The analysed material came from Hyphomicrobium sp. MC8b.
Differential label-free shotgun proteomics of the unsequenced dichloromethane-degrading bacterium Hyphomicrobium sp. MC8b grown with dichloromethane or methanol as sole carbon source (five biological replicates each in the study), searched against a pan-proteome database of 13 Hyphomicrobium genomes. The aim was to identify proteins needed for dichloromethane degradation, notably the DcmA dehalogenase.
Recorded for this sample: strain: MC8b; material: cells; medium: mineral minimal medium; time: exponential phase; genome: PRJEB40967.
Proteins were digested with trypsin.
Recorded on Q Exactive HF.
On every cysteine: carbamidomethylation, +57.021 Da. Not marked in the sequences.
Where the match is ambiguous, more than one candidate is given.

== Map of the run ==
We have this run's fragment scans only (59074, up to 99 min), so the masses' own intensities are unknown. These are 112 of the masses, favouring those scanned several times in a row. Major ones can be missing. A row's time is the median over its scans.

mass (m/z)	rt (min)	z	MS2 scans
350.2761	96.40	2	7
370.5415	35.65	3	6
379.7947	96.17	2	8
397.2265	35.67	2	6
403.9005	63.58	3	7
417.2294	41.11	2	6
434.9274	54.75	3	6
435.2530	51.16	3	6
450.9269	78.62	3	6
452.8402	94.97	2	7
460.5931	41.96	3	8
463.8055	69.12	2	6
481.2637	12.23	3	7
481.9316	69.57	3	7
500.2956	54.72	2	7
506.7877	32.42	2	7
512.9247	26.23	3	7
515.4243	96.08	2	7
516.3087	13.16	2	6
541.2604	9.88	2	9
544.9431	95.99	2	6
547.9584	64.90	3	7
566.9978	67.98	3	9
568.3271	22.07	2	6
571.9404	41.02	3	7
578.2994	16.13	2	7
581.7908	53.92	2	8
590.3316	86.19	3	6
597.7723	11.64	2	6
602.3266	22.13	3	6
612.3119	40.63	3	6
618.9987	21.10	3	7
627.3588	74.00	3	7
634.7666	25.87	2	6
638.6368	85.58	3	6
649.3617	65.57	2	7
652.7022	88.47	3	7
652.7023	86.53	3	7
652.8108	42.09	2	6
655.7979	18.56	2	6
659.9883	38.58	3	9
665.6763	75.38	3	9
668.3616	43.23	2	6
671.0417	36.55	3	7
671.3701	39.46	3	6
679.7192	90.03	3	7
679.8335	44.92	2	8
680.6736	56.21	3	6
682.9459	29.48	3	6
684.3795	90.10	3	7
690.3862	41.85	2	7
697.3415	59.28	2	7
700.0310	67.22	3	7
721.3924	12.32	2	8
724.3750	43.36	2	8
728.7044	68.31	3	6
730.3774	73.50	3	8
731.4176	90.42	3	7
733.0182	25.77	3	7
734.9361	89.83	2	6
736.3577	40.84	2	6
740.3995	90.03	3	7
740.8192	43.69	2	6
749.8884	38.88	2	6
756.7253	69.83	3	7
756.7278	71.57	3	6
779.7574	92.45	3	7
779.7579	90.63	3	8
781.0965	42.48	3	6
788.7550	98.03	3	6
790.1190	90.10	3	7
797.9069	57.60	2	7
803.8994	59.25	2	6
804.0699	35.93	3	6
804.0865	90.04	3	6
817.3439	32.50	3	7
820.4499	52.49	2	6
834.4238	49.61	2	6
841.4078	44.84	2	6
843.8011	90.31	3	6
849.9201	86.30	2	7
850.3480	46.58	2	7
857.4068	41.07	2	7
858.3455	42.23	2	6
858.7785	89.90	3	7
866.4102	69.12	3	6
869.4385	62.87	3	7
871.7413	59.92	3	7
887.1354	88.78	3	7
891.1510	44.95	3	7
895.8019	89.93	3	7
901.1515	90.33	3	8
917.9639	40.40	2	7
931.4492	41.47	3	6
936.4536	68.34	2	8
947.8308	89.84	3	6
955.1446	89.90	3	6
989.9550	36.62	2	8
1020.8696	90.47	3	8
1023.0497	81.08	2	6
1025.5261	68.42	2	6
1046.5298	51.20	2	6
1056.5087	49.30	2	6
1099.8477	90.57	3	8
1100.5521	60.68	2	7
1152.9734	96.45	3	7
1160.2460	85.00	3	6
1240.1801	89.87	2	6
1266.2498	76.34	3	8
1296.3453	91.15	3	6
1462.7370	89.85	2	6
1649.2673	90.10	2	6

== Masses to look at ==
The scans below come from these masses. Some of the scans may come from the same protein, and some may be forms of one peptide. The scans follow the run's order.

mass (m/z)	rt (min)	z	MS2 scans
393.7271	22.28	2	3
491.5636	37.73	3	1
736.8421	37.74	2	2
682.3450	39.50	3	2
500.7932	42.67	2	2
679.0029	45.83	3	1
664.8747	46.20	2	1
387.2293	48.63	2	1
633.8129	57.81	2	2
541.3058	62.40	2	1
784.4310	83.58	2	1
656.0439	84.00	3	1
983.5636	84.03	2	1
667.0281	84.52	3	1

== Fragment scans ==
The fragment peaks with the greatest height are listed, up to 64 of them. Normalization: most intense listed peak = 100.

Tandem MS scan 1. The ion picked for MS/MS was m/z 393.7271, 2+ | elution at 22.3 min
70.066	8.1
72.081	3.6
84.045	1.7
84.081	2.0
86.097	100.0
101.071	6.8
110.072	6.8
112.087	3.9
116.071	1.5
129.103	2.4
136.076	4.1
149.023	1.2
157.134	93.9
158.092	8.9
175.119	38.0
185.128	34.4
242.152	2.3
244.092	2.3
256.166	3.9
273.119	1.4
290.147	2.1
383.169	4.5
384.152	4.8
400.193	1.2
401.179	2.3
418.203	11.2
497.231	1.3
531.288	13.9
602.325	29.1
Annotated peaks: y1 (175.119), y2 (290.147), y3 (418.203), y4 (531.288), y5 (602.325), b2 (185.128), b3 (256.166), y1-NH3 (158.092), y2-NH3 (273.119), y3-H2O (400.193), y3-NH3 (401.179), a2 (157.134), int. LQ (242.152), int. QD (244.092), imm Q-NH3 (84.045), imm L/I (86.097), imm Q (101.071), imm R-NH3 (112.087)
Assignment: ALALQDR
Chance of being right: 99%

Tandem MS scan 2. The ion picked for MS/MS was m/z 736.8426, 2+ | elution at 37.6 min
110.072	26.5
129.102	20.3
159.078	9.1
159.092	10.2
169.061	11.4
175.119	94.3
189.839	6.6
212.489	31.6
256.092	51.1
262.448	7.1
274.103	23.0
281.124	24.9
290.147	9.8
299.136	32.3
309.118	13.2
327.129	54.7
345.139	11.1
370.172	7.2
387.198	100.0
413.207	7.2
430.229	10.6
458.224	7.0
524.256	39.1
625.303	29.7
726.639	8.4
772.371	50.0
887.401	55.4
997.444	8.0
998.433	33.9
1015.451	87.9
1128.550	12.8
Annotated peaks: y1 (175.119), y2 (290.147), y3 (387.198), y4 (524.256), y5 (625.303), y6 (772.371), y7 (887.401), y8 (1015.451), y9 (1128.550), b3 (274.103), b4 (345.139), b5 (458.224), y3-NH3 (370.172), y8-H2O (997.444), y8-NH3 (998.433), b2-H2O (169.061), b3-H2O (256.092), b4-H2O (327.129), a2 (159.078), a5 (430.229), imm H (110.072)
Assignment: EGSAIQDFTHPDR
Chance of being right: 99%

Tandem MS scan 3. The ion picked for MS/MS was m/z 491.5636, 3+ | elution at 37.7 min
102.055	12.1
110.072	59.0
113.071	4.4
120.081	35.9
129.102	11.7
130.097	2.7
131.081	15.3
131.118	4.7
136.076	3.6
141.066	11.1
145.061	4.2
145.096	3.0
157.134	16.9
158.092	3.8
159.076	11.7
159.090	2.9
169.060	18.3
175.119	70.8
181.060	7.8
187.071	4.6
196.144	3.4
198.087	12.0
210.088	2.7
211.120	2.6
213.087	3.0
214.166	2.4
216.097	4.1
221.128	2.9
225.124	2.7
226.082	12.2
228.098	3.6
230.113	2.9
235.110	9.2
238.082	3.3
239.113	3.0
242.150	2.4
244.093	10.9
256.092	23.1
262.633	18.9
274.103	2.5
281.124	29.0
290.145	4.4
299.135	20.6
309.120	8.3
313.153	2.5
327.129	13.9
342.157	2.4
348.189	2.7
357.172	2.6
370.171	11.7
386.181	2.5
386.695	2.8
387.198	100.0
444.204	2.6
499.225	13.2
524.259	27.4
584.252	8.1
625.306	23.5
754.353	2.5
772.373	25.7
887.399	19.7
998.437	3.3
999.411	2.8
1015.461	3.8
Same neutral mass as scan 2, in a different charge state and at about the same time. Shared peaks include that scan's y1, y2, y3, y4, y5, y6, y7 and y8.
Annotated peaks: y1 (175.119), y2 (290.145), y3 (387.198), y4 (524.259), y4(2+) (262.633), y5 (625.306), y5(2+) (313.153), y6 (772.373), y6(2+) (386.695), y7 (887.399), y7(2+) (444.204), y8 (1015.461), b2 (187.071), b3 (274.103), y1-NH3 (158.092), y3-NH3 (370.171), y8-NH3 (998.437), y8-H2O(2+) (499.225), b2-H2O (169.060), b3-H2O (256.092), b4-H2O (327.129), a1 (102.055), a2 (159.076), int. GS (145.061), int. GSA-H2O (198.087), int. TH-CO (211.120), int. PD (213.087), int. GSA (216.097), int. TH (239.113), int. IQ (242.150), int. QD (244.093), int. FTH (386.181), imm H (110.072), imm F (120.081)
Assignment: EGSAIQDFTHPDR
Chance of being right: 99%

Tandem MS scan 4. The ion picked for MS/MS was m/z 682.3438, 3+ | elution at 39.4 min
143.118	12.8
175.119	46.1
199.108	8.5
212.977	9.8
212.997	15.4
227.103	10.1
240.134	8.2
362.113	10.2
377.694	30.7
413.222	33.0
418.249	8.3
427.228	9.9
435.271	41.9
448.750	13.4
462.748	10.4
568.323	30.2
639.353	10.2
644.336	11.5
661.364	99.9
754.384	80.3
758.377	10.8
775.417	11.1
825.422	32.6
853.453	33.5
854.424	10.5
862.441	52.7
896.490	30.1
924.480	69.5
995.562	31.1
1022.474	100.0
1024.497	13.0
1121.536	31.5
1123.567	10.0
Annotated peaks: y1 (175.119), y3 (435.271), y5 (661.364), y6 (775.417), y7 (862.441), y8 (1022.474), y9 (1121.536), b5 (568.323), b6 (639.353), b7 (754.384), b7(2+) (377.694), b8 (853.453), b8(2+) (427.228), b9 (924.480), b9(2+) (462.748), y3-NH3 (418.249), y5-NH3 (644.336), y6-NH3 (758.377), a9 (896.490), int. PE-CO (199.108), int. PE (227.103), int. CSN (362.113)
Assignment: AKRPDADVAVCSNPEFLR
Chance of being right: 99%

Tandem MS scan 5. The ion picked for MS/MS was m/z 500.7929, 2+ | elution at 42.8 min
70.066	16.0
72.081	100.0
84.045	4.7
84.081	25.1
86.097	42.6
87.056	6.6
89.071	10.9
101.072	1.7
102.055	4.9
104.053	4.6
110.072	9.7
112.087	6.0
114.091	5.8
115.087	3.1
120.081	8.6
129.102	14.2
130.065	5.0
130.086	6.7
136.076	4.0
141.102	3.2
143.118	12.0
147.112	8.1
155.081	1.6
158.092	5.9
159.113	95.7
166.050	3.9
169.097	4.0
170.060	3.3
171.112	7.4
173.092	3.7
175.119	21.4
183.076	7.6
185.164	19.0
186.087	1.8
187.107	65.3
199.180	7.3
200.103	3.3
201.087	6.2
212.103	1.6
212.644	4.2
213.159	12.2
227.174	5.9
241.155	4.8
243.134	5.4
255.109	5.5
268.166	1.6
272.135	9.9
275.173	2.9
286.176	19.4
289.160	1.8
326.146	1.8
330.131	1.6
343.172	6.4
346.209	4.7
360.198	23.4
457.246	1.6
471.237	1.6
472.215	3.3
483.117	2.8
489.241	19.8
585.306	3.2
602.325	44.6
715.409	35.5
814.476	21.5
Annotated peaks: y1 (175.119), y2 (289.160), y3 (360.198), y4 (489.241), y5 (602.325), y6 (715.409), y7 (814.476), b2 (187.107), b3 (286.176), y1-NH3 (158.092), y2-NH3 (272.135), y3-NH3 (343.172), y4-NH3 (472.215), b2-H2O (169.097), b3-H2O (268.166), a2 (159.113), int. EA-CO (173.092), int. EA-H2O (183.076), int. VL-CO (185.164), int. AN (186.087), int. LL-CO (199.180), int. EA (201.087), int. VL (213.159), int. LL (227.174), int. LE (243.134), imm V (72.081), imm E-H2O (84.045), imm L/I (86.097), imm N (87.056), imm E (102.055), imm R-NH3 (112.087)
Assignment: SVVLLEANR
Chance of being right: 99%

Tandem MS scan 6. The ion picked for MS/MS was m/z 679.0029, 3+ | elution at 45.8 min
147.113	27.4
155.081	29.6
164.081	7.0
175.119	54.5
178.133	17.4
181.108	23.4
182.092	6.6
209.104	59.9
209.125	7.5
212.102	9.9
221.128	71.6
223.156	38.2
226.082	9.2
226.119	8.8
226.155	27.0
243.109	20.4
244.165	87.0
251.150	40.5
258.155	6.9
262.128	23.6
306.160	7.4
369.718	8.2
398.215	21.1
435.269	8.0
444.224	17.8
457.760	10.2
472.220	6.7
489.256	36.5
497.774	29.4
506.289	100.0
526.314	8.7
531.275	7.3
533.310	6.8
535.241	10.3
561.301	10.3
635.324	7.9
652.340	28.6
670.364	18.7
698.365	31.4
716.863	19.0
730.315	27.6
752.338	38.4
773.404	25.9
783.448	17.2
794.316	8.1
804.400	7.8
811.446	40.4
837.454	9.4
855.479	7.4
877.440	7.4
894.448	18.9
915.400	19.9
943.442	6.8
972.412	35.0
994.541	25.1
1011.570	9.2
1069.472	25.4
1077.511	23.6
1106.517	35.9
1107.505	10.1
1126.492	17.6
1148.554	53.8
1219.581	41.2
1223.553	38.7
Annotated peaks: y1 (147.113), y2 (244.165), y7 (752.338), y8 (915.400), y9 (972.412), y10 (1069.472), y10(2+) (535.241), y11 (1126.492), y12 (1223.553), b5 (561.301), b7 (811.446), y2-H2O (226.155), a5 (533.310), a7 (783.448), int. GPG (212.102), int. FLH (398.215), int. PGPGY (472.220), int. KFLH (526.314)
Assignment: IGDKFLHPGPGYGGSCFPK picked at isotope +1
Chance of being right: 99%

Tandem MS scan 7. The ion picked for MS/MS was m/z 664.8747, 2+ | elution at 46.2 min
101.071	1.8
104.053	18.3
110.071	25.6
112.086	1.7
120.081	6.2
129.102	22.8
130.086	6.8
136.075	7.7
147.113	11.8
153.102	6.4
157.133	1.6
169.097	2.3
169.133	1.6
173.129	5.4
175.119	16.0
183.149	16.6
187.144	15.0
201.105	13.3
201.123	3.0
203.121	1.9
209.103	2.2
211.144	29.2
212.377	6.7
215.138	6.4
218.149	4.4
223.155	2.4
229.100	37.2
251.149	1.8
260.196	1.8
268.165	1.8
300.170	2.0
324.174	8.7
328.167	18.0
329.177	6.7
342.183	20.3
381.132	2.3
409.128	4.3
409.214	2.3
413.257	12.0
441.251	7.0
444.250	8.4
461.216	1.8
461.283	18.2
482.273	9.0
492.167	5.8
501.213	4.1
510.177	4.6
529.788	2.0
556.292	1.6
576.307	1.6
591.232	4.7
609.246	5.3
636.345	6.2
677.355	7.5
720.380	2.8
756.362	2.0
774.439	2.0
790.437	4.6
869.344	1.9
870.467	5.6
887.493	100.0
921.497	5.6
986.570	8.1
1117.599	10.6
Annotated peaks: y1 (147.113), y4 (461.283), y6 (677.355), y7 (790.437), y8 (887.493), y8(2+) (444.250), y9 (986.570), y10 (1117.599), b2 (211.144), b3 (342.183), b4 (441.251), y1-H2O (129.102), y1-NH3 (130.086), y8-NH3 (870.467), b3-H2O (324.174), a2 (183.149), a4 (413.257), int. IS-CO (173.129), int. PM-CO (201.105), int. IS (201.123), int. PM (229.100), int. PMV (328.167), imm M (104.053), imm R-NH3 (112.086)
Assignment: LPMVPISESARK picked at isotope +1
Chance of being right: 99%

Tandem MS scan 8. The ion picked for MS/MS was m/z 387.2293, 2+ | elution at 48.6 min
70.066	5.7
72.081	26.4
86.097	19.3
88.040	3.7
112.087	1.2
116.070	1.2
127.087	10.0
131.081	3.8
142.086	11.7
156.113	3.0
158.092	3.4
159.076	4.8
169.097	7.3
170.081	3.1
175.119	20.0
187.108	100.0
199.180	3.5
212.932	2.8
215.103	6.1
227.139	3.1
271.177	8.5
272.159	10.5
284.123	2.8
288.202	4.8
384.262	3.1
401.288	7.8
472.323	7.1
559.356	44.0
Annotated peaks: y1 (175.119), y2 (288.202), y3 (401.288), y4 (472.323), y5 (559.356), b2 (215.103), y1-NH3 (158.092), y2-NH3 (271.177), y3-NH3 (384.262), b3-H2O (284.123), a1 (88.040), a2 (187.108), int. SA-CO (131.081), int. SA (159.076), int. SAL (272.159), imm V (72.081), imm L/I (86.097), imm R-NH3 (112.087)
Assignment: DVSALIR
Chance of being right: 90%

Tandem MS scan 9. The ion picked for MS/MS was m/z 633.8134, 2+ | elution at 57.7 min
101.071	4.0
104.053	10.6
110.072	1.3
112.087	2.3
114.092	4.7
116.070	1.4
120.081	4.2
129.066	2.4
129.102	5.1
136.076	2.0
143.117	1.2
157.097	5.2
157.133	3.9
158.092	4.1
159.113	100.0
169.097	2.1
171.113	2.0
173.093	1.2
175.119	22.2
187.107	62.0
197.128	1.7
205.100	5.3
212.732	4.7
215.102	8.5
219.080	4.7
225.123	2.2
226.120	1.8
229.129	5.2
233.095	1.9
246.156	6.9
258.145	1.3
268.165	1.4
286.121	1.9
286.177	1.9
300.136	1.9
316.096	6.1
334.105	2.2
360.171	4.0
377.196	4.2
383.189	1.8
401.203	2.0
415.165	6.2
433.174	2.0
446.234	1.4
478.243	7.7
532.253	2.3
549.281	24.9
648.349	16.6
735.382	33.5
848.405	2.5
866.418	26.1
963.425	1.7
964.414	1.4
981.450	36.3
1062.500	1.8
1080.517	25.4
Annotated peaks: y1 (175.119), y2 (246.156), y3 (377.196), y4 (478.243), y5 (549.281), y6 (648.349), y7 (735.382), y8 (866.418), y9 (981.450), y10 (1080.517), b2 (187.107), b3 (286.177), b4 (401.203), y1-NH3 (158.092), y2-NH3 (229.129), y3-NH3 (360.171), y8-H2O (848.405), y9-NH3 (964.414), y10-H2O (1062.500), b2-H2O (169.097), b3-H2O (268.165), b4-H2O (383.189), a2 (159.113), int. VA-CO (143.117), int. VA (171.113), int. AT (173.093), int. TM-CO (205.100), int. VD (215.102), int. MS (219.080), int. TM (233.095), int. SVA (258.145), int. DMS-H2O (316.096), int. DMS (334.105), int. VDMS (433.174), imm M (104.053), imm R-NH3 (112.087)
Assignment: SVVDMSVATMAR
Chance of being right: 99%

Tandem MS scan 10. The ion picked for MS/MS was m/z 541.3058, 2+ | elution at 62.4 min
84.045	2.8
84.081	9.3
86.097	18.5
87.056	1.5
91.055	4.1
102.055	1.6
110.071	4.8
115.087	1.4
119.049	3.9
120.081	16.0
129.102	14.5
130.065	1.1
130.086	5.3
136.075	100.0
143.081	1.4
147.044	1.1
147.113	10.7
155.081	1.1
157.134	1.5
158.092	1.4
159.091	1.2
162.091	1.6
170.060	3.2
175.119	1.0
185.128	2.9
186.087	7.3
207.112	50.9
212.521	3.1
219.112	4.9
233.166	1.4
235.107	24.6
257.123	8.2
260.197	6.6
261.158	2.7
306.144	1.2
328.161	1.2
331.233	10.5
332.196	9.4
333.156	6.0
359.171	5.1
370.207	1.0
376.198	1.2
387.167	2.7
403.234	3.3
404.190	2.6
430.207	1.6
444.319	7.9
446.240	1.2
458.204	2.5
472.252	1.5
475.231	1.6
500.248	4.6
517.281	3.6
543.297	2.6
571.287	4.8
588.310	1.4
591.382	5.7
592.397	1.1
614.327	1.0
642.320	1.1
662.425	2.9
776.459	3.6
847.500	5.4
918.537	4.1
Annotated peaks: y1 (147.113), y2 (260.197), y3 (331.233), y4 (444.319), y5 (591.382), y6 (662.425), y7 (776.459), y8 (847.500), y9 (918.537), b2 (235.107), b3 (306.144), y1-H2O (129.102), y1-NH3 (130.086), a2 (207.112), int. AA-CO (115.087), int. AA (143.081), int. LA-CO (157.134), int. AN-CO (158.092), int. LA (185.128), int. AN (186.087), int. AF (219.112), int. FL-CO (233.166), int. AAN (257.123), int. FL (261.158), int. AANA (328.161), int. AFL (332.196), int. NAF (333.156), int. AFLA (403.234), int. ANAF (404.190), int. NAFL (446.240), imm K-NH3 (84.081), imm L/I (86.097), imm N (87.056), imm F (120.081), imm Y (136.075)
Assignment: YAANAFLALK
Chance of being right: 99%

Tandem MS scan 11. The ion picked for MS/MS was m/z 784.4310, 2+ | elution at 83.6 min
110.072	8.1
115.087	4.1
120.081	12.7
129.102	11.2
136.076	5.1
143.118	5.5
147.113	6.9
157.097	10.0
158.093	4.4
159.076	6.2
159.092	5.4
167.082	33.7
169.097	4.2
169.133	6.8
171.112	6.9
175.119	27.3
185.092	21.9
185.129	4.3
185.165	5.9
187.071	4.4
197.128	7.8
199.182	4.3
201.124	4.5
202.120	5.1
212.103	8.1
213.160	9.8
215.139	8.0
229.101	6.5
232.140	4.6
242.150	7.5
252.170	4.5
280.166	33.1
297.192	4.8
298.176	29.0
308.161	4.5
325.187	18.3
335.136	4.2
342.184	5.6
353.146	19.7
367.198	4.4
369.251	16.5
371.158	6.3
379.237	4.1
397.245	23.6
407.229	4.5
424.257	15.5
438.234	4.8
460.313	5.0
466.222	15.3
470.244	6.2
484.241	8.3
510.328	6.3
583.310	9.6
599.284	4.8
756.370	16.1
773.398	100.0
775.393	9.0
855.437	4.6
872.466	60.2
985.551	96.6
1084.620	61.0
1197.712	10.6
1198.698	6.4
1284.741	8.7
Annotated peaks: y1 (175.119), y6 (773.398), y7 (872.466), y8 (985.551), y9 (1084.620), y10 (1197.712), y11 (1284.741), b2 (187.071), b4 (371.158), b5 (484.241), b6 (583.310), y1-NH3 (158.093), y6-NH3 (756.370), y7-NH3 (855.437), b4-H2O (353.146), a2 (159.076), int. PS-CO (157.097), int. PS-H2O (167.082), int. AP (169.097), int. VP-CO (169.133), int. PS (185.092), int. LV-CO (185.165), int. VP (197.128), int. SL (201.124), int. LV (213.160), int. PM (229.101), int. LQ (242.150), int. PSL-H2O (280.166), int. PSL (298.176), int. PML (342.184), int. PSLV (397.245), int. PMLQ (470.244), int. PSLVI (510.328), int. PMLQE (599.284)
Assignment: DAPSLVIVPMLQER
Chance of being right: 99%

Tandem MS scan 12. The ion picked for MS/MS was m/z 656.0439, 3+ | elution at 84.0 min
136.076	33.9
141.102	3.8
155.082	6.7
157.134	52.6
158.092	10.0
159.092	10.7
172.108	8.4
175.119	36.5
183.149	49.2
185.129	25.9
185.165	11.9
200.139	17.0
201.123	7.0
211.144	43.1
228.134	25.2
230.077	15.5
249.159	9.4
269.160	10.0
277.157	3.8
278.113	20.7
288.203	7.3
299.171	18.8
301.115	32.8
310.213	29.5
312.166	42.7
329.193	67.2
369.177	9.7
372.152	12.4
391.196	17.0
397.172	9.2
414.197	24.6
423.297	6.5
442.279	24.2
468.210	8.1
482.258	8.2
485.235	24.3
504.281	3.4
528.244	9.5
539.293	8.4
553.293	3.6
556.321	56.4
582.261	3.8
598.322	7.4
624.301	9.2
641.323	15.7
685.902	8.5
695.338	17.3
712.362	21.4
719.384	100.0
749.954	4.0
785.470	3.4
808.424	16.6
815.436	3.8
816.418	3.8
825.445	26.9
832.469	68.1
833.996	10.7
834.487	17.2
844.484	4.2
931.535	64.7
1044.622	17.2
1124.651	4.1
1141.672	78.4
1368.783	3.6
Annotated peaks: y1 (175.119), y3 (329.193), y4 (442.279), y5 (556.321), y6 (719.384), y7 (832.469), y8 (931.535), y9 (1044.622), y10 (1141.672), b2 (185.129), b3 (299.171), b4 (414.197), b5 (485.235), b6 (598.322), b7 (712.362), b8 (825.445), y1-NH3 (158.092), y3-NH3 (312.166), y5-NH3 (539.293), y7-NH3 (815.436), y10-NH3 (1124.651), b4-NH3 (397.172), b5-NH3 (468.210), b7-NH3 (695.338), b8-NH3 (808.424), a2 (157.134), int. PG (155.082), int. IP-CO (183.149), int. IN-CO (200.139), int. IP (211.144), int. IN (228.134), int. ND (230.077), int. IY-CO (249.159), int. IY (277.157), int. YN (278.113), int. NDA (301.115), int. PIV (310.213), int. IYN (391.196), int. IPIV (423.297), int. IYNI (504.281), imm Y (136.076)
Assignment: AINDAINIPIVIYNIPGR
Chance of being right: 99%

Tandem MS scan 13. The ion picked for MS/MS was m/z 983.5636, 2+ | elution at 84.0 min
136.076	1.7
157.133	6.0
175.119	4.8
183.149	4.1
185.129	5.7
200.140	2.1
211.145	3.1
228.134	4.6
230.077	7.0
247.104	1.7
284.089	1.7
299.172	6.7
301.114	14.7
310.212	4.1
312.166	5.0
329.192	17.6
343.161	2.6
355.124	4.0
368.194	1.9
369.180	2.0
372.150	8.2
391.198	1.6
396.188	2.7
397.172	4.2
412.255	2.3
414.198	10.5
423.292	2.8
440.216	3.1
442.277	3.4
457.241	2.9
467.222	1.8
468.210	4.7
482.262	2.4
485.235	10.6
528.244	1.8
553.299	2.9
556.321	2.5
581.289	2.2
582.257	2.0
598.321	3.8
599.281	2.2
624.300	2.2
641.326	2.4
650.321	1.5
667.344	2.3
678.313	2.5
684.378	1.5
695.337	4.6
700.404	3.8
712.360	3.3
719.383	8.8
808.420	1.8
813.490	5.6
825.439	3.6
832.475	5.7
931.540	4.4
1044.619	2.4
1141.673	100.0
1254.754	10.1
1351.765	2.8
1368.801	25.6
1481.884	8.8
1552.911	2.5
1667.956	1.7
Same neutral mass as scan 12, in a different charge state and at about the same time. Shared peaks include that scan's y3, y4, y5, y6, y7, y8, y9 and y10.
Annotated peaks: y1 (175.119), y3 (329.192), y4 (442.277), y5 (556.321), y6 (719.383), y7 (832.475), y8 (931.540), y9 (1044.619), y10 (1141.673), y11 (1254.754), y12 (1368.801), y13 (1481.884), y14 (1552.911), y15 (1667.956), b2 (185.129), b3 (299.172), b4 (414.198), b5 (485.235), b6 (598.321), b7 (712.360), b8 (825.439), y3-NH3 (312.166), y12-NH3 (1351.765), b4-H2O (396.188), b4-NH3 (397.172), b5-H2O (467.222), b5-NH3 (468.210), b6-NH3 (581.289), b7-NH3 (695.337), b8-NH3 (808.420), a2 (157.133), a5 (457.241), int. IP-CO (183.149), int. IN-CO (200.140), int. IP (211.145), int. IN (228.134), int. ND (230.077), int. NDA (301.114), int. PIV (310.212), int. IND (343.161), int. IYN (391.198), int. AINI (412.255), int. PIVIYN (700.404), imm Y (136.076)
Assignment: AINDAINIPIVIYNIPGR
Chance of being right: 99%

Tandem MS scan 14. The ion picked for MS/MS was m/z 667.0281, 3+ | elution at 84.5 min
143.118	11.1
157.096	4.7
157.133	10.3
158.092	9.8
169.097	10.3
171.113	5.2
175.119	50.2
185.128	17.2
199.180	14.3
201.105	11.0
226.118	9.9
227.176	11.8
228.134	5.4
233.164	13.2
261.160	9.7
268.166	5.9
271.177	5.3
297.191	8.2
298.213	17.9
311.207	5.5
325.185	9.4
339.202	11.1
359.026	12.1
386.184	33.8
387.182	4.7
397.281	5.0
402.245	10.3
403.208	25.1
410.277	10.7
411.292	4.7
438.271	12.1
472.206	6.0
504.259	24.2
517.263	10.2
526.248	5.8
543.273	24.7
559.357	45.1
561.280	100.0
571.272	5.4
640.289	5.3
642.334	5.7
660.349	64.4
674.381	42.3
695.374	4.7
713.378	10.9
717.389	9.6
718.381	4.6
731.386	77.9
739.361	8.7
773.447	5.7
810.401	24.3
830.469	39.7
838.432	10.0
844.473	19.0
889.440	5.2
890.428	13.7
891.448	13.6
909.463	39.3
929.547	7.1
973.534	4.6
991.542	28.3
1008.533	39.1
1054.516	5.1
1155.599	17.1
Annotated peaks: y1 (175.119), y3 (403.208), y4 (504.259), y5 (561.280), y6 (660.349), y7 (731.386), y8 (844.473), y9 (991.542), b2 (171.113), b3 (268.166), b4 (339.202), b5 (438.271), b8 (695.374), b9 (810.401), b10 (909.463), b11 (1008.533), b12 (1155.599), y1-NH3 (158.092), y3-NH3 (386.184), y5-H2O (543.273), y6-H2O (642.334), y7-H2O (713.378), y9-H2O (973.534), b10-H2O (891.448), a2 (143.118), a4 (311.207), a5 (410.277), int. VG (157.096), int. LA-CO (157.133), int. PA (169.097), int. LA (185.128), int. GPA (226.118), int. AVG (228.134), int. FL-CO (233.164), int. FL (261.160), int. GPAV (325.185)
Assignment: LGPAVADADVVFLAVGTPMR
Chance of being right: 99%

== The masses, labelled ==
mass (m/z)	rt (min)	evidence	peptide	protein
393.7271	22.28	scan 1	ALALQDR	dapA
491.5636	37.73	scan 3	EGSAIQDFTHPDR	UDP-glucose 6-dehydrogenase (A0A1I7NR37)
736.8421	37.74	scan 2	EGSAIQDFTHPDR	UDP-glucose 6-dehydrogenase (A0A1I7NR37)
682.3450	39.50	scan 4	AKRPDADVAVCSNPEFLR	a variant or close relative of UDP-glucose 6-dehydrogenase (A0A1I7NR37)
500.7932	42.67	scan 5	SVVLLEANR	-
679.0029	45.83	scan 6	IGDKFLHPGPGYGGSCFPK picked at isotope +1	UDP-glucose 6-dehydrogenase (A0A1I7NR37)
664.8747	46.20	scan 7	LPMVPISESARK picked at isotope +1	dapA
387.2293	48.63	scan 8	DVSALIR	UDP-glucose 6-dehydrogenase (A0A1I7NR37)
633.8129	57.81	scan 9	SVVDMSVATMAR	a variant or close relative of dapA
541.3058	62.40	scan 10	YAANAFLALK	UDP-glucose 6-dehydrogenase (A0A1I7NR37)
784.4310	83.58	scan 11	DAPSLVIVPMLQER	UDP-glucose 6-dehydrogenase (A0A1I7NR37)
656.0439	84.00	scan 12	AINDAINIPIVIYNIPGR	dapA
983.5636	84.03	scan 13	AINDAINIPIVIYNIPGR	dapA
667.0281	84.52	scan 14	LGPAVADADVVFLAVGTPMR	UDP-glucose 6-dehydrogenase (A0A1I7NR37)

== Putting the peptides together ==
- Scans 1, 7, 9, 12 and 13: 4 peptides of 4-hydroxy-tetrahydrodipicolinate synthase (dapA, N0BDG3, Hyphomicrobium denitrificans) or of its close relatives.
- Scans 2, 3, 4, 6, 8, 10, 11 and 14: 7 peptides of UDP-glucose 6-dehydrogenase (SAMN04488557_3021, A0A1I7NR37, Hyphomicrobium facile) or of its close relatives.